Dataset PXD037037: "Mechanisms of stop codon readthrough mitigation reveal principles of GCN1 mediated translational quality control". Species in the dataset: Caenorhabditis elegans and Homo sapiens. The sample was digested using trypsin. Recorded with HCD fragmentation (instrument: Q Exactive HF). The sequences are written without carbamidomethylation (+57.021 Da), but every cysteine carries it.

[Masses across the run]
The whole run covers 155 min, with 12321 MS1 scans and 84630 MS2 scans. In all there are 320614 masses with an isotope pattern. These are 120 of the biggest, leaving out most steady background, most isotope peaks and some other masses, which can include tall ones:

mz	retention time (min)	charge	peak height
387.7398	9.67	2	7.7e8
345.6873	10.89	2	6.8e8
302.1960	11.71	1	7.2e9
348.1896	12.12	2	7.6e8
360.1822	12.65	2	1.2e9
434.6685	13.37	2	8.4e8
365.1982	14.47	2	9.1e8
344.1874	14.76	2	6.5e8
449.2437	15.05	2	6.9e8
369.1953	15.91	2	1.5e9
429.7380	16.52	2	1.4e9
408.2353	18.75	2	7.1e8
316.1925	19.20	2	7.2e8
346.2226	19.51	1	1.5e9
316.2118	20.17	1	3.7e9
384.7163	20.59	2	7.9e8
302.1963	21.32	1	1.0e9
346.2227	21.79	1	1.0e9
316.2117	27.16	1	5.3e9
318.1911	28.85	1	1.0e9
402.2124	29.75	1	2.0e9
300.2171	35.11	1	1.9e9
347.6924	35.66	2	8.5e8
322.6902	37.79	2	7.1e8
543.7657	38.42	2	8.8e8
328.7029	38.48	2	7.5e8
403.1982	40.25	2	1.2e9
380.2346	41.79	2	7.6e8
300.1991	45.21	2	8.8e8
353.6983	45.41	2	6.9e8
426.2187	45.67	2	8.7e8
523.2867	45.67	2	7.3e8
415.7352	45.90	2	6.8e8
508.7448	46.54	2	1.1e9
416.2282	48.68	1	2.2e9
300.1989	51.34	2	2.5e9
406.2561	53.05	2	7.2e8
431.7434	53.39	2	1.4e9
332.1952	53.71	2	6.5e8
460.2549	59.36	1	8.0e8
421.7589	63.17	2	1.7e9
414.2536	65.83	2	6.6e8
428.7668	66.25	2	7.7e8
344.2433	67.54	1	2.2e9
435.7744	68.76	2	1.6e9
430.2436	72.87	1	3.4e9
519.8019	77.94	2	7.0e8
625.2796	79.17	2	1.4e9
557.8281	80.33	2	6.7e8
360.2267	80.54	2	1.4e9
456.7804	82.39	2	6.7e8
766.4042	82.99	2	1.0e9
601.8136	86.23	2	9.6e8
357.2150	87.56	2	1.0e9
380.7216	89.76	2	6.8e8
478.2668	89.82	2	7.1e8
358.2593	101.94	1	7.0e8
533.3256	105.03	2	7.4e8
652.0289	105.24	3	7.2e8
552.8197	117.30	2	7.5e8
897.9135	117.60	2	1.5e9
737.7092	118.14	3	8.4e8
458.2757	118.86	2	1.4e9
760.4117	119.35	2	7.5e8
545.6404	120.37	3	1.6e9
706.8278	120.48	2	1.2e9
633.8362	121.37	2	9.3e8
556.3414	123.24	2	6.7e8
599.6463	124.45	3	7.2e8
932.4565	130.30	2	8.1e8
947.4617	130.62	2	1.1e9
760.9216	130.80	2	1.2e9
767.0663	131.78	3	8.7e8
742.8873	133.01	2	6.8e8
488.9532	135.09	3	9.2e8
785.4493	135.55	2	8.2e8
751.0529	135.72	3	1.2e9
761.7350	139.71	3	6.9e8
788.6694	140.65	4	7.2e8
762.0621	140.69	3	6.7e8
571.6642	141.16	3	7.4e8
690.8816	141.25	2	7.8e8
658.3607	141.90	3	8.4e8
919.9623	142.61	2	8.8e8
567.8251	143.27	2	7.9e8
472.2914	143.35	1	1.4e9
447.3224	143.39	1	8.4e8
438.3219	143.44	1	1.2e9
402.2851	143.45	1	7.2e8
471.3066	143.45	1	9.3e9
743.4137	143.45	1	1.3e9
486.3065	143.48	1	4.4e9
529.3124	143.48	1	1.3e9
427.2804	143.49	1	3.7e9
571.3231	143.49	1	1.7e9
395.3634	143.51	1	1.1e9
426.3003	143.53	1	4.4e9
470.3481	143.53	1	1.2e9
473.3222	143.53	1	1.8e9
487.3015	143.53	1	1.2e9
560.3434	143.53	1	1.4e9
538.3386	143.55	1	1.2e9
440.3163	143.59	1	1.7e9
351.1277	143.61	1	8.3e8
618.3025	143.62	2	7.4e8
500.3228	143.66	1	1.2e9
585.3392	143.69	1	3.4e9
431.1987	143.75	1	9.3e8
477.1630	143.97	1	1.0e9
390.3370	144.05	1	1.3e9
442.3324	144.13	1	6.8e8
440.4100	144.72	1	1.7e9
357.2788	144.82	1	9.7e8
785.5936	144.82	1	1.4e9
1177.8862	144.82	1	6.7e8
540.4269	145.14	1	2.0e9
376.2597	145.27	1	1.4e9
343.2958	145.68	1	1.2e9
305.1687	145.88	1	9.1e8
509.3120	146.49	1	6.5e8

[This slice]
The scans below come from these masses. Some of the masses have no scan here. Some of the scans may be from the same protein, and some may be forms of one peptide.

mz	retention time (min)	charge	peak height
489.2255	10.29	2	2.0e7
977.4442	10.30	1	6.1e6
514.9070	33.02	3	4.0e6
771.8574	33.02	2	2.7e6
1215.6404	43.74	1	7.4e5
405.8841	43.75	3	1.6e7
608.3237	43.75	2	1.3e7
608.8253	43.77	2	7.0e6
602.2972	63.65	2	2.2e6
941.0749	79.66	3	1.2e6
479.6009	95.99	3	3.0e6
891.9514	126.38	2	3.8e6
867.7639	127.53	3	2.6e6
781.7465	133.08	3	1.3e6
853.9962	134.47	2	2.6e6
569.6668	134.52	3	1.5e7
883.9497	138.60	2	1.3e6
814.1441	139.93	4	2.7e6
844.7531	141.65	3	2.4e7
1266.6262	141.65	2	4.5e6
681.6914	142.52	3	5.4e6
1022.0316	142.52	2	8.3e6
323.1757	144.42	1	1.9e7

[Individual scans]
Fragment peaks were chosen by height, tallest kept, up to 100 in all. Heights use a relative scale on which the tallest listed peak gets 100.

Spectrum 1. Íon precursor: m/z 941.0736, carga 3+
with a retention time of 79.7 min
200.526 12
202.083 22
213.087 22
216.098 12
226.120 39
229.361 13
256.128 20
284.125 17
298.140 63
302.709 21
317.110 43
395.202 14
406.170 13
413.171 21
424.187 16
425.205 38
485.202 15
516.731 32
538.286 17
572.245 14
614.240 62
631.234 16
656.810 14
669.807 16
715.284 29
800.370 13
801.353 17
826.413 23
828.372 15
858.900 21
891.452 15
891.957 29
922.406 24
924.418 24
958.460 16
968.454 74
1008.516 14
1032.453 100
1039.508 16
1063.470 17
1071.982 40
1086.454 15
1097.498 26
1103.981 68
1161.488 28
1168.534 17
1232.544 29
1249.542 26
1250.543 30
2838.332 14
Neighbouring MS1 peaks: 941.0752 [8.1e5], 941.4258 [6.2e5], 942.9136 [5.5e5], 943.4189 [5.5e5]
Possible peptides:
- SNDPAEPQSESADLFAEPSSQHSSM[+15.9949]R selected as M+1, probability 70%
- SNDPAEPQSESADLFAEP[+15.9949]SSQHSSMR selected as M+1, probability 10%
- SNDPAEPQSESADLFAEPSSQH[+15.9949]SSMR selected as M+1, probability 5%
The peaks do not settle the modification site.
From: DNA replication licensing factor mcm-4 (mcm-4, Q95XQ8)
Fragment ions under the best match: 1032.453 is y9, 516.731 is y9++, 1161.488 is y10, 1232.544 is y11, 1103.981 is y20++, 202.083 is b2, 317.110 is b3, 485.202 is b5, 614.240 is b6, 968.454 is y9-CH4SO, 1097.498 is y10-CH4SO, 572.245 is y10-H2O++, 1168.534 is y11-CH4SO, 284.125 is internal DPA, 298.140 is internal PAE

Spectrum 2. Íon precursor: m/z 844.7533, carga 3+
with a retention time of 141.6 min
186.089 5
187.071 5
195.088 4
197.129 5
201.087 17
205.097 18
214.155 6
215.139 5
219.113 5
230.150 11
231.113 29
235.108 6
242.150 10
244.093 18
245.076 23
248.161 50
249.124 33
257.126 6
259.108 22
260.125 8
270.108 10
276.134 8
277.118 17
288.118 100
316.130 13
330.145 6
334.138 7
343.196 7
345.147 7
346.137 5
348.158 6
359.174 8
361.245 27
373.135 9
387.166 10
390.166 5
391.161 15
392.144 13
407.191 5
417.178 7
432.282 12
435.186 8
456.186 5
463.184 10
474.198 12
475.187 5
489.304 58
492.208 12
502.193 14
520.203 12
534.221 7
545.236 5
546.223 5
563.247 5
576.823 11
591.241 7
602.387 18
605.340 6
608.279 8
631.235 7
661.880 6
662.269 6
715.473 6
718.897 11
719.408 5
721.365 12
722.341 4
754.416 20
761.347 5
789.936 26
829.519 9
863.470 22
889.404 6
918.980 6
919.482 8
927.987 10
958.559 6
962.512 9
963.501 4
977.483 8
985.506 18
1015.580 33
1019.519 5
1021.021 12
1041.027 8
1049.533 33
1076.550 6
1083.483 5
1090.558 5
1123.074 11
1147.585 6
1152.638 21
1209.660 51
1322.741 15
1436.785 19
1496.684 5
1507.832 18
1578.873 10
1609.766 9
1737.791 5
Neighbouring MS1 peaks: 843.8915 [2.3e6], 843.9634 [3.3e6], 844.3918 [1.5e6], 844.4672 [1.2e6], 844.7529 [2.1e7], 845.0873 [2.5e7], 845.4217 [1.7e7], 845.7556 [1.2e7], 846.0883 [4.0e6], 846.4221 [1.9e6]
Possible peptides:
- SAEFGADEFAANLGHGENLIGALTK, probability 99%
From: CAAX prenyl protease 1 homolog (fce-1, Q9XVE5)
Fragment ions: 248.161 is y2, 361.245 is y3, 432.282 is y4, 489.304 is y5, 602.387 is y6, 715.473 is y7, 829.519 is y8, 958.559 is y9, 1015.580 is y10, 1152.638 is y11, 576.823 is y11++, 1209.660 is y12, 605.340 is y12++, 1322.741 is y13, 661.880 is y13++, 1436.785 is y14, 718.897 is y14++, 1507.832 is y15, 754.416 is y15++, 1578.873 is y16, 789.936 is y16++, 863.470 is y17++, 927.987 is y18++, 985.506 is y19++, 1021.021 is y20++, 1049.533 is y21++, 1123.074 is y22++, 288.118 is b3, 435.186 is b4, 492.208 is b5, 563.247 is b6, 230.150 is y2-H2O, 918.980 is y18-H2O++, 919.482 is y18-NH3++, 1041.027 is y21-NH3++, 270.108 is b3-H2O, 417.178 is b4-H2O, 474.198 is b5-H2O, 545.236 is b6-H2O, 260.125 is a3, 407.191 is a4, 186.089 is internal AN, 187.071 is internal AD, 195.088 is internal GH, 197.129 is internal LT-H2O, 201.087 is internal AE, 205.097 is internal FG, 215.139 is internal LT, 219.113 is internal FA, 242.150 is internal IGA, 244.093 is internal EN, 245.076 is internal DE, 249.124 is internal EF-CO, 257.126 is internal AAN, 259.108 is internal EF-H2O, 276.134 is internal FGA, 277.118 is internal EF, 316.130 is internal EFG-H2O, 330.145 is internal AEF-H2O, 334.138 is internal EFG, 343.196 is internal GALT, 348.158 is internal AEF, 373.135 is internal GADE, 391.161 is internal FGAD, 392.144 is internal DEF, 463.184 is internal ADEF

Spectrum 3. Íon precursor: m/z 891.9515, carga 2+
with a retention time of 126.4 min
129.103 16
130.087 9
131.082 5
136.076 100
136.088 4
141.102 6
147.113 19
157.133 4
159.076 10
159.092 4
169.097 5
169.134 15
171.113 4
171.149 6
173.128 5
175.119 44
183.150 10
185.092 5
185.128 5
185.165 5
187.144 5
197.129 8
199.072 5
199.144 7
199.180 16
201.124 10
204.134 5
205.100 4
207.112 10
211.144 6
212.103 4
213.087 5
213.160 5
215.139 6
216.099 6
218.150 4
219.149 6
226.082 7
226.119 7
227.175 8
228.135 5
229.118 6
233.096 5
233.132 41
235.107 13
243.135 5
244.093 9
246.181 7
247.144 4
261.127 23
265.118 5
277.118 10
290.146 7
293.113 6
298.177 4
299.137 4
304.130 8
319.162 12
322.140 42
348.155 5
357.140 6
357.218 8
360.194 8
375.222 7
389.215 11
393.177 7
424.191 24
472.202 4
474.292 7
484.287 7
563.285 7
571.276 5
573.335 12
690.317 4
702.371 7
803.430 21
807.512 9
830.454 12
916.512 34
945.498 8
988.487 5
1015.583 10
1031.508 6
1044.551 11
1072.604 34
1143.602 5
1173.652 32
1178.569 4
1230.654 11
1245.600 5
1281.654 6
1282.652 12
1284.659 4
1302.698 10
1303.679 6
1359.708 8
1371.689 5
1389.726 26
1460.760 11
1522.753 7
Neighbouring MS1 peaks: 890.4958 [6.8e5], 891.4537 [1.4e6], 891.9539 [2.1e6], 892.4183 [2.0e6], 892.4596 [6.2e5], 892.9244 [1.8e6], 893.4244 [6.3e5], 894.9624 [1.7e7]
Possible peptides:
- M[+15.9949]LYESVVDNELVEVK, probability 99%
From: Delta-like protein (dsl-3, Q95Y10)
Fragment ions: 147.113 is y1, 246.181 is y2, 375.222 is y3, 474.292 is y4, 830.454 is y7, 945.498 is y8, 1044.551 is y9, 1230.654 is y11, 1359.708 is y12, 1522.753 is y13, 261.127 is b2, 424.191 is b3, 129.103 is y1-H2O, 130.087 is y1-NH3, 357.218 is y3-H2O, 197.129 is b2-CH4SO, 360.194 is b3-CH4SO, 1245.600 is b11-CH4SO, 233.132 is a2, 472.202 is internal DNEL, 136.076 is imm(Y)

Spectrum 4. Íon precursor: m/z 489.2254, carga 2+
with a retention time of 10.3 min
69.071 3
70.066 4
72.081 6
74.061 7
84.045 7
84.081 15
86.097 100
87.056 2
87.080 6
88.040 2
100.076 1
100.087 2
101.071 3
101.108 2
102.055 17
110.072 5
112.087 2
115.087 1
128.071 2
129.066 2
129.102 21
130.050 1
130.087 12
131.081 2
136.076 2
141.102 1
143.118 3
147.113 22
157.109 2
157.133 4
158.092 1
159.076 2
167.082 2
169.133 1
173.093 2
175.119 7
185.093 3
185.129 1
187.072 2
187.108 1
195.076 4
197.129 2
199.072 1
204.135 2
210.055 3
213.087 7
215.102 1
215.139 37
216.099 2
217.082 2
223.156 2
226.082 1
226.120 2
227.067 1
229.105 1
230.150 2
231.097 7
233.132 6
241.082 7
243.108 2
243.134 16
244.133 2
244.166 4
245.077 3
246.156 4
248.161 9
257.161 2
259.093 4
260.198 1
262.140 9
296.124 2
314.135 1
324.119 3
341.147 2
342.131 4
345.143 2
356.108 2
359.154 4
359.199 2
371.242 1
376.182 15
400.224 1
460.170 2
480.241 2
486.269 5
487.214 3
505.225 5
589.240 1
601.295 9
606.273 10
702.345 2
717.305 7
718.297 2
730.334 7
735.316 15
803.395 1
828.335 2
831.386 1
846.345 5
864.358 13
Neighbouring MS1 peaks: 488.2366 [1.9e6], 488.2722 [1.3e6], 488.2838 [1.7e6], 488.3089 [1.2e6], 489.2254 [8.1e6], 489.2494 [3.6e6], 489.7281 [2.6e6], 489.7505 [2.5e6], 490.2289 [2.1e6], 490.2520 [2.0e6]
Possible peptides:
- IEETENDK, probability 99%
From: CAAX prenyl protease 1 homolog (fce-1, Q9XVE5)
Fragment ions: 147.113 is y1, 262.140 is y2, 376.182 is y3, 505.225 is y4, 606.273 is y5, 735.316 is y6, 864.358 is y7, 243.134 is b2, 129.102 is y1-H2O, 130.087 is y1-NH3, 359.154 is y3-NH3, 487.214 is y4-H2O, 717.305 is y6-H2O, 846.345 is y7-H2O, 215.139 is a2, 213.087 is internal ET-H2O, 231.097 is internal ET, 241.082 is internal EE-H2O, 259.093 is internal EE, 345.143 is internal TEN, 460.170 is internal TEND, 74.061 is imm(T), 84.045 is imm(E-H2O), 84.081 is imm(K-NH3), 86.097 is imm(L/I), 87.056 is imm(N), 88.040 is imm(D), 101.108 is imm(K), 102.055 is imm(E)

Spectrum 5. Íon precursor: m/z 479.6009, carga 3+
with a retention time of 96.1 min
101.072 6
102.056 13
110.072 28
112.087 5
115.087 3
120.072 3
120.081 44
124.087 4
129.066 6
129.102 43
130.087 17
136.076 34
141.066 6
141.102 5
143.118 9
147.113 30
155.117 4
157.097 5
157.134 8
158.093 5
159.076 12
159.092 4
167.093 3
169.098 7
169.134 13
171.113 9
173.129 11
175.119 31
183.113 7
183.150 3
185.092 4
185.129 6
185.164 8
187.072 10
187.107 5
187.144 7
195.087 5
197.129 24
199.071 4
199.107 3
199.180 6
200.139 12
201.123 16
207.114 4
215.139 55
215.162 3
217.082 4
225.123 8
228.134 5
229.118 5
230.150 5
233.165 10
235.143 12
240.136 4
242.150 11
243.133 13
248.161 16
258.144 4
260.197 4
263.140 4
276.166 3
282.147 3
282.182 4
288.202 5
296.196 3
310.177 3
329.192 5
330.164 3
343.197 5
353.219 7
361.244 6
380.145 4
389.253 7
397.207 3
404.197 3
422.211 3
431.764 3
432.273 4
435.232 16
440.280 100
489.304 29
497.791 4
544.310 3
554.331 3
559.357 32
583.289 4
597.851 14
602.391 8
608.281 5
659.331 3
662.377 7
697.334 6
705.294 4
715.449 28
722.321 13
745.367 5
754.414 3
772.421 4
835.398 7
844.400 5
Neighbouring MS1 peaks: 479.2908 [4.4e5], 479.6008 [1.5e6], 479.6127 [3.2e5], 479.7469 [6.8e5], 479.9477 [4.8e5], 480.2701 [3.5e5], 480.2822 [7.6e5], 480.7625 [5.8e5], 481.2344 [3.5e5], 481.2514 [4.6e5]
Against scan 2, the neutral mass is about 1095.46 Da lighter. The peaks in common include that scan's y2, y3, y4, y5 and y6.
Possible peptides:
- NLGHGENLIGALTK, probability 99%
From: CAAX prenyl protease 1 homolog (fce-1, Q9XVE5)
Fragment ions: 147.113 is y1, 248.161 is y2, 361.244 is y3, 432.273 is y4, 489.304 is y5, 602.391 is y6, 228.134 is b2, 422.211 is b4, 608.281 is b6, 722.321 is b7, 835.398 is b8, 129.102 is y1-H2O, 130.087 is y1-NH3, 230.150 is y2-H2O, 404.197 is b4-H2O, 705.294 is b7-NH3, 200.139 is a2, 102.056 is imm(E), 110.072 is imm(H)

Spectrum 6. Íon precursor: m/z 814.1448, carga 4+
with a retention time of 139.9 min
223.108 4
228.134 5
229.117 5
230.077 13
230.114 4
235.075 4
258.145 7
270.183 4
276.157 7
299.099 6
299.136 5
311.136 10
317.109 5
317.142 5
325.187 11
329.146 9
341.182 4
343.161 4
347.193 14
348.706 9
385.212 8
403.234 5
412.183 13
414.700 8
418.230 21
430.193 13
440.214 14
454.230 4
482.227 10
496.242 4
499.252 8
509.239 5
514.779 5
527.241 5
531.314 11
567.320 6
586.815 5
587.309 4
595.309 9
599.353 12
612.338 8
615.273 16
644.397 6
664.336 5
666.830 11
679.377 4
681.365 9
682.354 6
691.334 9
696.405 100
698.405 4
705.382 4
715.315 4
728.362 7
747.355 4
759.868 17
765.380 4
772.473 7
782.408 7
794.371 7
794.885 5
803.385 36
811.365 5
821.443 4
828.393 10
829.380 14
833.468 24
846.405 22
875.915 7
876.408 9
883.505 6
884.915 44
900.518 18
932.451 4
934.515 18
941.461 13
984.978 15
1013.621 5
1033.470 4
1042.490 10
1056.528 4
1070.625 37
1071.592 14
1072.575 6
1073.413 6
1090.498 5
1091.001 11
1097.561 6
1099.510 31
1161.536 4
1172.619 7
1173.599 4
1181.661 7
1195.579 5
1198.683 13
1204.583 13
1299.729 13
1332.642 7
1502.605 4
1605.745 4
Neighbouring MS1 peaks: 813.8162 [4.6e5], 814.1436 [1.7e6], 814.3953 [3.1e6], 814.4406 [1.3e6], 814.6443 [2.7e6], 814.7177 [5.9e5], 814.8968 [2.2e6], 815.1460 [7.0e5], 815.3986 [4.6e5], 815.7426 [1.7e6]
Possible peptides:
- LGVDNLSM[+15.9949]PINDSLYSWCTHTHPPVVER, probability 99%
From: CAAX prenyl protease 1 homolog (fce-1, Q9XVE5)
Fragment ions: 403.234 is y3, 599.353 is y5, 696.405 is y6, 348.706 is y6++, 833.468 is y7, 934.515 is y8, 1172.619 is y10, 586.815 is y10++, 1332.642 is y11, 666.830 is y11++, 759.868 is y12++, 1605.745 is y13, 803.385 is y13++, 884.915 is y14++, 941.461 is y15++, 984.978 is y16++, 1042.490 is y17++, 1099.510 is y18++, 1204.583 is y20++, 270.183 is b3, 385.212 is b4, 499.252 is b5, 612.338 is b6, 846.405 is b8, 1056.528 is b10, 679.377 is y6-NH3, 794.371 is y13-H2O++, 875.915 is y14-H2O++, 876.408 is y14-NH3++, 932.451 is y15-H2O++, 1033.470 is y17-H2O++, 1090.498 is y18-H2O++, 1091.001 is y18-NH3++, 1195.579 is y20-H2O++, 482.227 is b5-NH3, 595.309 is b6-NH3, 681.365 is b7-H2O, 782.408 is b8-CH4SO, 828.393 is b8-H2O, 829.380 is b8-NH3, 228.134 is internal NL, 229.117 is internal VE, 230.077 is internal DN, 235.075 is internal SM[+15.9949], 299.099 is internal NDS-H2O, 317.109 is internal NDS, 325.187 is internal PIN, 329.146 is internal VDN, 343.161 is internal DNL, 430.193 is internal DNLS, 440.214 is internal PIND

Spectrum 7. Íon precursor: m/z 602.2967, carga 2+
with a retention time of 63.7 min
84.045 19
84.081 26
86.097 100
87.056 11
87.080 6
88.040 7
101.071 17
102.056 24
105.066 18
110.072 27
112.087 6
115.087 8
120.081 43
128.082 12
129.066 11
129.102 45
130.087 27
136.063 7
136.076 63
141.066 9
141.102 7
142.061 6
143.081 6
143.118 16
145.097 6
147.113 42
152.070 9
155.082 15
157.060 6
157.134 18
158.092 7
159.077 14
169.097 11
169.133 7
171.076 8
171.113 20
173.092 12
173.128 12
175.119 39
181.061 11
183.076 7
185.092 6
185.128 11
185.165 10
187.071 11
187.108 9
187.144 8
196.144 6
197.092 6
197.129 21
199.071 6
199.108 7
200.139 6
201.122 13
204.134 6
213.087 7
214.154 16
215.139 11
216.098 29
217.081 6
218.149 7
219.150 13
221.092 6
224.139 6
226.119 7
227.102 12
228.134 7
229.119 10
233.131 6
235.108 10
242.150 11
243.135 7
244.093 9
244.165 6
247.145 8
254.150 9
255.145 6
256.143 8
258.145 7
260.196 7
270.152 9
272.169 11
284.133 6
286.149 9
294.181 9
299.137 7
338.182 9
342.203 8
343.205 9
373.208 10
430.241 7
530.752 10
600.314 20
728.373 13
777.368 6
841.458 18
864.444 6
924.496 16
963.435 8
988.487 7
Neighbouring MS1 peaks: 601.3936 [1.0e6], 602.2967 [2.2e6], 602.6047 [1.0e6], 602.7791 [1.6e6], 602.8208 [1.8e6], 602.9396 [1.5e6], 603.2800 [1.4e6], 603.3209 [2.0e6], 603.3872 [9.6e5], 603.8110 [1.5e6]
Possible peptides:
- SQM[+15.9949]LQYVYR, probability 99%
From: DNA replication licensing factor mcm-4 (mcm-4, Q95XQ8)
Fragment ions: 175.119 is y1, 338.182 is y2, 600.314 is y4, 728.373 is y5, 841.458 is y6, 988.487 is y7, 216.098 is b2, 158.092 is y1-NH3, 924.496 is y7-CH4SO, 199.071 is b2-NH3, 299.137 is b3-CH4SO, 84.045 is imm(Q-NH3), 86.097 is imm(L/I), 101.071 is imm(Q), 112.087 is imm(R-NH3), 136.076 is imm(Y)

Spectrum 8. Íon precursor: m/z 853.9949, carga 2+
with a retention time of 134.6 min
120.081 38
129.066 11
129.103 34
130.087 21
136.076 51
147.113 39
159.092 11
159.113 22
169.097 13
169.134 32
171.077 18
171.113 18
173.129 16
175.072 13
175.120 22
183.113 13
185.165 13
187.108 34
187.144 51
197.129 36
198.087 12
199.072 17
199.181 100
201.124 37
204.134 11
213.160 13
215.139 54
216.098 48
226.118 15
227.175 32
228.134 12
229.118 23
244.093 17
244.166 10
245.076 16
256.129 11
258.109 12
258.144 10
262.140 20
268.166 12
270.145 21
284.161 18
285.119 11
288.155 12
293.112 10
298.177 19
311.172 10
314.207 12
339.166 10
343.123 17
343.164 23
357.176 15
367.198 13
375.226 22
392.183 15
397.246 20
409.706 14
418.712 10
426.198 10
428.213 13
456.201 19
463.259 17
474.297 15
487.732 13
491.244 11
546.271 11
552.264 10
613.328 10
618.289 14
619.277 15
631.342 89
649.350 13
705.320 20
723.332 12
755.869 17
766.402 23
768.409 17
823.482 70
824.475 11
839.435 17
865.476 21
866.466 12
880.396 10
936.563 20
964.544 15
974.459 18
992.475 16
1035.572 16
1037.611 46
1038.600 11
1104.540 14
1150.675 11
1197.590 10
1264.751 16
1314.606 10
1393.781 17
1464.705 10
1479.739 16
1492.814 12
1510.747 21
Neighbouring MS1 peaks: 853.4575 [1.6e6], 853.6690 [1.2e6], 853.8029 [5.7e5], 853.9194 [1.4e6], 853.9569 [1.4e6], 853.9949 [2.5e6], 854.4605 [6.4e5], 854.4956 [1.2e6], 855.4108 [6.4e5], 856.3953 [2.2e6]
Possible peptides:
- TIVENITLPHTLLSR, probability 99%
From: DNA replication licensing factor mcm-4 (mcm-4, Q95XQ8)
Fragment ions: 175.120 is y1, 823.482 is y7, 936.563 is y8, 1037.611 is y9, 1264.751 is y11, 1393.781 is y12, 215.139 is b2, 314.207 is b3, 197.129 is b2-H2O, 964.544 is b9-NH3, 187.144 is a2

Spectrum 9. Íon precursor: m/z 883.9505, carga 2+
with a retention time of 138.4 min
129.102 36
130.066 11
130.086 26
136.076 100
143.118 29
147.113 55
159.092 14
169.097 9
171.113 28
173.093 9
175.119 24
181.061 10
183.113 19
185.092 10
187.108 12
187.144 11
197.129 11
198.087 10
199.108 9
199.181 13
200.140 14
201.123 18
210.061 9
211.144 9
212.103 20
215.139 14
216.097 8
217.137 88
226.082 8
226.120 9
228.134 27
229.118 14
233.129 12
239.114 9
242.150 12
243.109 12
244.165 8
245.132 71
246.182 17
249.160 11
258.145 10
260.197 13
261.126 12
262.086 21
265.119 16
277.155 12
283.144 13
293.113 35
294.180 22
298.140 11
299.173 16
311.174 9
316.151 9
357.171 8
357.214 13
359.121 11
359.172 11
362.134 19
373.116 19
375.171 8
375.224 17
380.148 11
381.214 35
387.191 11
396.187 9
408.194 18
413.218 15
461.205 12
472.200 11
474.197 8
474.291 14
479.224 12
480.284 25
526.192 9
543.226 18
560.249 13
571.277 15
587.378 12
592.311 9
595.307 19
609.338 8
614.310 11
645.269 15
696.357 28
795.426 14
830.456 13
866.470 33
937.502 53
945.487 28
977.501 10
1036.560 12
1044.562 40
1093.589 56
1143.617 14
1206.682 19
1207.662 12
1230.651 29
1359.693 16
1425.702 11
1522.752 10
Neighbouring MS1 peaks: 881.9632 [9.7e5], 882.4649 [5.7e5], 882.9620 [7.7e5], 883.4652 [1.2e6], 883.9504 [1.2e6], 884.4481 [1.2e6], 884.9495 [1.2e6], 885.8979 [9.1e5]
Relative to scan 3, this peptide measures about 16.00 Da lighter. Recurring here: that scan's y3, y4, y7, y8, y9, y11, y12 and y13. Shifted by that mass: that scan's b2 to 245.132, b3 to 408.194.
Possible peptides:
- MLYESVVDNELVEVK, probability 99%
From: Delta-like protein (dsl-3, Q95Y10)
Fragment ions: 147.113 is y1, 246.182 is y2, 375.224 is y3, 474.291 is y4, 587.378 is y5, 830.456 is y7, 945.487 is y8, 1044.562 is y9, 1143.617 is y10, 1230.651 is y11, 1359.693 is y12, 1522.752 is y13, 245.132 is b2, 408.194 is b3, 129.102 is y1-H2O, 130.086 is y1-NH3, 357.214 is y3-H2O, 217.137 is a2, 298.140 is internal ESV-H2O, 316.151 is internal ESV, 359.121 is internal DNE, 472.200 is internal DNEL, 136.076 is imm(Y)

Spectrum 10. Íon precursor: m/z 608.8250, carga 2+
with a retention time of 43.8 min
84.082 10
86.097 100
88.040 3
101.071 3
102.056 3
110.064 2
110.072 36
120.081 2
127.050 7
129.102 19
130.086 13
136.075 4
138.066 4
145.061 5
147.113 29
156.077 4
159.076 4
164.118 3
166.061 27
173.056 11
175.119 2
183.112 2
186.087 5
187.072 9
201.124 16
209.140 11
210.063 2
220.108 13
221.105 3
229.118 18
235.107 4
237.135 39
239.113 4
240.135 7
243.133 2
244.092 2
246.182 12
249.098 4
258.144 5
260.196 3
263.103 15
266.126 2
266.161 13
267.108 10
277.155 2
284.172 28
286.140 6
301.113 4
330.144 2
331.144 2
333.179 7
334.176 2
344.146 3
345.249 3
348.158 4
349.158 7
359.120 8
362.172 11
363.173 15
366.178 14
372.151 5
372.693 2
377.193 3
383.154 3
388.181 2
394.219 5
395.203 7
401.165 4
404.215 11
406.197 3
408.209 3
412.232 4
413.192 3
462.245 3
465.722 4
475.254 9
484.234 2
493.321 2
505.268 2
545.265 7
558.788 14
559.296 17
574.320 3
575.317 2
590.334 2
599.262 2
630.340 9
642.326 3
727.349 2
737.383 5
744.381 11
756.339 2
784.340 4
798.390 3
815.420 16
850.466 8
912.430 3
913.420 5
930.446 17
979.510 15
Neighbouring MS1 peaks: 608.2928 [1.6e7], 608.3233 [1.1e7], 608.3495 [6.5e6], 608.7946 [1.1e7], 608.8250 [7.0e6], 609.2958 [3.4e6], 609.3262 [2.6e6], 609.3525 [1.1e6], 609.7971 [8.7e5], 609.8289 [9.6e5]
Possible peptides:
- VHELYVAAGEK selected as M+1, probability 99%
From: CAAX prenyl protease 1 homolog (fce-1, Q9XVE5)
Fragment ions: 147.113 is y1, 333.179 is y3, 404.215 is y4, 475.254 is y5, 574.320 is y6, 737.383 is y7, 850.466 is y8, 979.510 is y9, 558.788 is y10++, 237.135 is b2, 366.178 is b3, 642.326 is b5, 129.102 is y1-H2O, 130.086 is y1-NH3, 258.144 is y2-H2O, 209.140 is a2, 334.176 is internal YVA, 406.197 is internal ELY, 505.268 is internal ELYV, 84.082 is imm(K-NH3), 86.097 is imm(L/I), 102.056 is imm(E), 110.072 is imm(H), 136.075 is imm(Y)

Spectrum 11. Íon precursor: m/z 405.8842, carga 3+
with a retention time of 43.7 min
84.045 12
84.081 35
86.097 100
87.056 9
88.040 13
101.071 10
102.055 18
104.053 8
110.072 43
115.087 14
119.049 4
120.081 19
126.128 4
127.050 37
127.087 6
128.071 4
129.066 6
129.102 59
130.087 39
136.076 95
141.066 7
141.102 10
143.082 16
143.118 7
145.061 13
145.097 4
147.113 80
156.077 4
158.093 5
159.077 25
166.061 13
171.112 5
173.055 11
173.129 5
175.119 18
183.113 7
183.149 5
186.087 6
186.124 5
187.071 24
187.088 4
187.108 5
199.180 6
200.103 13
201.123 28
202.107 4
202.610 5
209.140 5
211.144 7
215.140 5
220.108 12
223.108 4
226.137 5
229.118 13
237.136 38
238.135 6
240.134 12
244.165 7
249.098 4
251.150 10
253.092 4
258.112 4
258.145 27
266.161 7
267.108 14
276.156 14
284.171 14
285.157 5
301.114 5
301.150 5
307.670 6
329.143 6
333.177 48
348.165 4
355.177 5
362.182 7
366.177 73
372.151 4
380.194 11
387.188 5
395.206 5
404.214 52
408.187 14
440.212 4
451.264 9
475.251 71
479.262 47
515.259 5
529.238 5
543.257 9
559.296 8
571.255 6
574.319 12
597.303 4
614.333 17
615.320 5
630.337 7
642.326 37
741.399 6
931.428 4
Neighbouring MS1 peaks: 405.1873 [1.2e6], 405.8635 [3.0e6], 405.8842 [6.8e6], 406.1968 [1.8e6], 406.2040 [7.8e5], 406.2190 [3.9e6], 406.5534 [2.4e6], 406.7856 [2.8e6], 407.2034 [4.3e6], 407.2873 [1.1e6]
Possible peptides:
- VHELYVAAGEK, probability 99%
From: CAAX prenyl protease 1 homolog (fce-1, Q9XVE5)
Fragment ions: 147.113 is y1, 276.156 is y2, 333.177 is y3, 404.214 is y4, 202.610 is y4++, 475.251 is y5, 574.319 is y6, 237.136 is b2, 366.177 is b3, 479.262 is b4, 240.134 is b4++, 642.326 is b5, 741.399 is b6, 129.102 is y1-H2O, 130.087 is y1-NH3, 258.145 is y2-H2O, 387.188 is y4-NH3, 348.165 is b3-H2O, 209.140 is a2, 451.264 is a4, 614.333 is a5, 101.071 is internal AG-CO, 115.087 is internal AA-CO, 129.066 is internal AG, 143.082 is internal AA, 143.118 is internal VA-CO, 159.077 is internal GE-CO, 171.112 is internal VA, 187.071 is internal GE, 200.103 is internal AAG, 249.098 is internal HE-H2O, 267.108 is internal HE, 329.143 is internal AAGE, 362.182 is internal HEL-H2O, 380.194 is internal HEL, 543.257 is internal HELY, 84.045 is imm(E-H2O), 84.081 is imm(K-NH3), 86.097 is imm(L/I), 102.055 is imm(E), 110.072 is imm(H), 136.076 is imm(Y)

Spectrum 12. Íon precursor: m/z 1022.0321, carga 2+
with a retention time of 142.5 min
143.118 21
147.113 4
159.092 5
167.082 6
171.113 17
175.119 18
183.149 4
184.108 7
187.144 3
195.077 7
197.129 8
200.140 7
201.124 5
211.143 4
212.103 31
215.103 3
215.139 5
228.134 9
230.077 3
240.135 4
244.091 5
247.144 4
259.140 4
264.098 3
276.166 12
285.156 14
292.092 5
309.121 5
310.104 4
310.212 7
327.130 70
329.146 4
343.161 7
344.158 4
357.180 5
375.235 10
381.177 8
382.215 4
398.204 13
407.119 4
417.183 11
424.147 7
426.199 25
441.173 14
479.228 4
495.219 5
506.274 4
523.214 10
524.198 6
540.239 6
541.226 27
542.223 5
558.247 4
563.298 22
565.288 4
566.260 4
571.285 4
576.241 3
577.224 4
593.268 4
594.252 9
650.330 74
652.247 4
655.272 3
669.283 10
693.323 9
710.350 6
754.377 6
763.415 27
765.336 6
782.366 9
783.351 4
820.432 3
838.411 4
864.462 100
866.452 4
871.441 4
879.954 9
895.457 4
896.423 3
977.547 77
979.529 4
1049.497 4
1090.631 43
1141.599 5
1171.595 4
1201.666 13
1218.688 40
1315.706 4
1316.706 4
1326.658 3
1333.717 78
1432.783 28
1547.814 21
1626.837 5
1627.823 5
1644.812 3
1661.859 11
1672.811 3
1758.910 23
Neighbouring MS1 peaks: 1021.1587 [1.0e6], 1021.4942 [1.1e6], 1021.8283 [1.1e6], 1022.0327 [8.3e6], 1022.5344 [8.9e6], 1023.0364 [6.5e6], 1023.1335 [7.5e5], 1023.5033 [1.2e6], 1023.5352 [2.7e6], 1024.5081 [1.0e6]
Possible peptides:
- GLNPNDVDQLITISGMVTR, probability 99%
From: DNA replication licensing factor mcm-4 (mcm-4, Q95XQ8)
Fragment ions: 175.119 is y1, 276.166 is y2, 375.235 is y3, 506.274 is y4, 563.298 is y5, 650.330 is y6, 763.415 is y7, 864.462 is y8, 977.547 is y9, 1090.631 is y10, 1218.688 is y11, 1333.717 is y12, 1432.783 is y13, 1547.814 is y14, 1661.859 is y15, 1758.910 is y16, 879.954 is y16++, 171.113 is b2, 285.156 is b3, 710.350 is b7, 259.140 is y2-NH3, 1201.666 is y11-NH3, 1315.706 is y12-H2O, 871.441 is y16-NH3++, 479.228 is b5-NH3, 593.268 is b6-H2O, 594.252 is b6-NH3, 693.323 is b7-NH3, 1049.497 is b10-NH3, 143.118 is a2, 184.108 is internal NP-CO, 187.144 is internal IT-CO, 197.129 is internal IT-H2O, 200.140 is internal LN-CO, 201.124 is internal IS, 212.103 is internal NP, 215.103 is internal DV, 215.139 is internal IT, 228.134 is internal LN, 230.077 is internal ND, 244.091 is internal DQ, 327.130 is internal PND, 329.146 is internal NDV, 343.161 is internal VDQ, 357.180 is internal DQL, 426.199 is internal PNDV, 441.173 is internal NPND, 541.226 is internal PNDVD, 669.283 is internal PNDVDQ, 1316.706 is y12-H2O 13C

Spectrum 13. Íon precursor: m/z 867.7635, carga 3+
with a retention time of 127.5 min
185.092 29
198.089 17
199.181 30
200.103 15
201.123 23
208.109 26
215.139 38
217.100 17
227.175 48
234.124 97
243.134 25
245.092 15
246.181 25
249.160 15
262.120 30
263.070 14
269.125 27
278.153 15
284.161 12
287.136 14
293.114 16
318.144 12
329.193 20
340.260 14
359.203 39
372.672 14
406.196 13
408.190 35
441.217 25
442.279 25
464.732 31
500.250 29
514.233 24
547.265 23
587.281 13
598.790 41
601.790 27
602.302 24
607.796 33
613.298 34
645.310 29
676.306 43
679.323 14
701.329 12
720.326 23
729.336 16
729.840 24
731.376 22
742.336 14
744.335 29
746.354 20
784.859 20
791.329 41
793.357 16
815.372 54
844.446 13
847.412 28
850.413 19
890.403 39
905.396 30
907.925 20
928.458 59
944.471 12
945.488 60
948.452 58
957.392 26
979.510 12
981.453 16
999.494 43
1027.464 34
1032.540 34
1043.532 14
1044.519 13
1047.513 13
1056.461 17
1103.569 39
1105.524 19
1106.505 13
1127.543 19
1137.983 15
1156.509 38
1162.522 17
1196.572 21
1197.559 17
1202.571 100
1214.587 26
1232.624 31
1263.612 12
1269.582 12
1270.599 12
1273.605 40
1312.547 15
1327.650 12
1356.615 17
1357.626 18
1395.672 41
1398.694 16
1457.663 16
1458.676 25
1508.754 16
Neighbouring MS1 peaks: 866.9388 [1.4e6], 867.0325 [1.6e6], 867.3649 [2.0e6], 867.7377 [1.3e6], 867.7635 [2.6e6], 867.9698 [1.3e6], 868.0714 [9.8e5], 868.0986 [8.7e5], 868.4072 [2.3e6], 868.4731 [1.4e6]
Possible peptides:
- RPDIM[+15.9949]DALAQSIAPSIYEHDDVK selected as M+1, probability 95%
From: DNA replication licensing factor mcm-4 (mcm-4, Q95XQ8)
Fragment ions: 246.181 is y2, 613.298 is y5, 742.336 is y6, 905.396 is y7, 1105.524 is y9, 1202.571 is y10, 601.790 is y10++, 1273.605 is y11, 744.335 is b6, 372.672 is b6++, 815.372 is b7, 408.190 is b7++, 928.458 is b8, 464.732 is b8++, 999.494 is b9, 500.250 is b9++, 1127.543 is b10, 1214.587 is b11, 607.796 is b11++, 1398.694 is b13, 1196.572 is b11-H2O, 1197.559 is b11-NH3, 598.790 is b11-H2O++, 269.125 is internal AQS-H2O, 287.136 is internal AQS, 406.196 is internal IYE

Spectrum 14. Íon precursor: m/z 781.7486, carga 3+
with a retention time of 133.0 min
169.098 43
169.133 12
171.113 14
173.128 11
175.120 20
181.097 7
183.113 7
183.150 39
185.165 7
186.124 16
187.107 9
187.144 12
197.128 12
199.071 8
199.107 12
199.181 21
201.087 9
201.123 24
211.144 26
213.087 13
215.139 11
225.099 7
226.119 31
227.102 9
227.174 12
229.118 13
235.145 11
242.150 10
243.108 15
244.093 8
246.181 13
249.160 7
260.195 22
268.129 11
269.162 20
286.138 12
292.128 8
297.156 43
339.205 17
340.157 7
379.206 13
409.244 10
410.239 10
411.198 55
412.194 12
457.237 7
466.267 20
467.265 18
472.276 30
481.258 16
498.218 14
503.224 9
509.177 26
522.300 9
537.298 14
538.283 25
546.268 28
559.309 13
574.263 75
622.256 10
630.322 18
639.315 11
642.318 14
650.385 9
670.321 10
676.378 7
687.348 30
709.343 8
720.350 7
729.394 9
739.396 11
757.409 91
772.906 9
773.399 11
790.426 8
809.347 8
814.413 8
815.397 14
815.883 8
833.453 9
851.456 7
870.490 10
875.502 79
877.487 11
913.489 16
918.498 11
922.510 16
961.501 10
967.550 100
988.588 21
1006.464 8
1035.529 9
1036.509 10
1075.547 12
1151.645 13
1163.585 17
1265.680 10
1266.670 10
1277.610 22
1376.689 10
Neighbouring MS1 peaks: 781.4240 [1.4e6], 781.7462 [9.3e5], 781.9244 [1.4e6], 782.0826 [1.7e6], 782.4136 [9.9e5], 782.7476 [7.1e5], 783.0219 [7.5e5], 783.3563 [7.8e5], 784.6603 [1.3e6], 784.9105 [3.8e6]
Possible peptides:
- SDPTSPHSIIQNVPLPTSPDLK, probability 90%
From: Moesin/ezrin/radixin homolog 1 (frm-2, H2KZV9)
Fragment ions: 260.195 is y2, 472.276 is y4, 559.309 is y5, 757.409 is y7, 379.206 is y7++, 870.490 is y8, 967.550 is y9, 809.347 is b8, 1035.529 is b10, 1163.585 is b11, 1277.610 is b12, 639.315 is b12++, 1376.689 is b13, 739.396 is y7-H2O, 268.129 is internal PTS-H2O, 286.138 is internal PTS, 409.244 is internal PLPT, 498.218 is internal PTSPD, 676.378 is internal PHSIIQ

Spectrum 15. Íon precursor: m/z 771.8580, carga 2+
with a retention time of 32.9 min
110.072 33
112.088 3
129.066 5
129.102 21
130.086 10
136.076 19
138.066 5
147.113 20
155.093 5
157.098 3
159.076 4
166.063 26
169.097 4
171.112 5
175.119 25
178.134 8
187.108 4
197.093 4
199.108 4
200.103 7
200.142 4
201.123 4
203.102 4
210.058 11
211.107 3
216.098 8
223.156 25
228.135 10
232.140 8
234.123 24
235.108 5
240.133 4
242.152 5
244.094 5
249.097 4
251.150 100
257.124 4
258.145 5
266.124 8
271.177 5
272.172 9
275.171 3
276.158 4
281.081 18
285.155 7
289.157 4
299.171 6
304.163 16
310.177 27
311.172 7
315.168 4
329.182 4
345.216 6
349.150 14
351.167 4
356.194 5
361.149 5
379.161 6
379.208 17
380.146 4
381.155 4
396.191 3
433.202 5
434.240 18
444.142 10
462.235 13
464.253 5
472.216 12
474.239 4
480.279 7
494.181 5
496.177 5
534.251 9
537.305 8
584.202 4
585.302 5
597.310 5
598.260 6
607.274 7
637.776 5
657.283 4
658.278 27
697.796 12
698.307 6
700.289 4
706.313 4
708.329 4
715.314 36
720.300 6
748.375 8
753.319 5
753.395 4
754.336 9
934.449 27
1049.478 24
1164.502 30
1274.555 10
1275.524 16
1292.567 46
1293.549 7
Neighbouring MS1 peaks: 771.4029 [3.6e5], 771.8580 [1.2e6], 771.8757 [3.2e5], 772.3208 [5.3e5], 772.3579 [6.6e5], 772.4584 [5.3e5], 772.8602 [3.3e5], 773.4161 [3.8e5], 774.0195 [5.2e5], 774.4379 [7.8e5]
Possible peptides:
- LHQDN[+0.9840]GETITEER, probability 99%
From: DNA replication licensing factor mcm-4 (mcm-4, Q95XQ8)
Fragment ions: 175.119 is y1, 304.163 is y2, 433.202 is y3, 534.251 is y4, 748.375 is y6, 934.449 is y8, 1049.478 is y9, 1164.502 is y10, 1292.567 is y11, 715.314 is y12++, 251.150 is b2, 379.208 is b3, 1274.555 is y11-H2O, 1275.524 is y11-NH3, 637.776 is y11-H2O++, 706.313 is y12-H2O++, 223.156 is a2, 216.098 is internal QD-CO, 244.094 is internal QD, 266.124 is internal HQ, 381.155 is internal HQD, 496.177 is internal HQDN[+0.9840], 110.072 is imm(H), 112.088 is imm(R-NH3)

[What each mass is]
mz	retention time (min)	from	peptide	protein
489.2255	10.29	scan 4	IEETENDK	fce-1
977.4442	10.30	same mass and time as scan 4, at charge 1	IEETENDK	fce-1
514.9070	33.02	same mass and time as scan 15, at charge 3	LHQDN[+0.9840]GETITEER	mcm-4
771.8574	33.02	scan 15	LHQDN[+0.9840]GETITEER	mcm-4
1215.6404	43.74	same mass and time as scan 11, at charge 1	VHELYVAAGEK	fce-1
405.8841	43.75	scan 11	VHELYVAAGEK	fce-1
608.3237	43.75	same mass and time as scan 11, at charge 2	VHELYVAAGEK	fce-1
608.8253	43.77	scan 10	VHELYVAAGEK selected as M+1	fce-1
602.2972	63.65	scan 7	SQM[+15.9949]LQYVYR	mcm-4
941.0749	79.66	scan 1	SNDPAEPQSESADLFAEPSSQHSSM[+15.9949]R selected as M+1 (site uncertain)	mcm-4
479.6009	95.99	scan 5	NLGHGENLIGALTK	fce-1
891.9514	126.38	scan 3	M[+15.9949]LYESVVDNELVEVK	dsl-3
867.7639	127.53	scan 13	RPDIM[+15.9949]DALAQSIAPSIYEHDDVK selected as M+1	mcm-4
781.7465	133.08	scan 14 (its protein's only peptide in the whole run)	SDPTSPHSIIQNVPLPTSPDLK	frm-2 (rests on one peptide)
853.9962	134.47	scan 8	TIVENITLPHTLLSR	mcm-4
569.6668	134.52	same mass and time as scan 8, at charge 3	TIVENITLPHTLLSR	mcm-4
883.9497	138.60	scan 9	MLYESVVDNELVEVK	dsl-3
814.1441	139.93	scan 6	LGVDNLSM[+15.9949]PINDSLYSWCTHTHPPVVER	fce-1
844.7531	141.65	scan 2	SAEFGADEFAANLGHGENLIGALTK	fce-1
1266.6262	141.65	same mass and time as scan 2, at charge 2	SAEFGADEFAANLGHGENLIGALTK	fce-1
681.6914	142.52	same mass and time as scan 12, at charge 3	GLNPNDVDQLITISGMVTR	mcm-4
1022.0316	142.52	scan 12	GLNPNDVDQLITISGMVTR	mcm-4
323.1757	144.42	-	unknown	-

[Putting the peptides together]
- Scans 1, 7, 8, 12, 13 and 15: 6 peptides of DNA replication licensing factor mcm-4 (mcm-4, Q95XQ8). These scans cover residues 4-29, 236-254, 392-404, 414-436, 476-484 and 588-602 of its 823 residues.
- Scans 2, 4, 5, 6, 10 and 11: 5 peptides of CAAX prenyl protease 1 homolog (fce-1, Q9XVE5). These scans cover residues 268-286 and 378-430 of its 442 residues.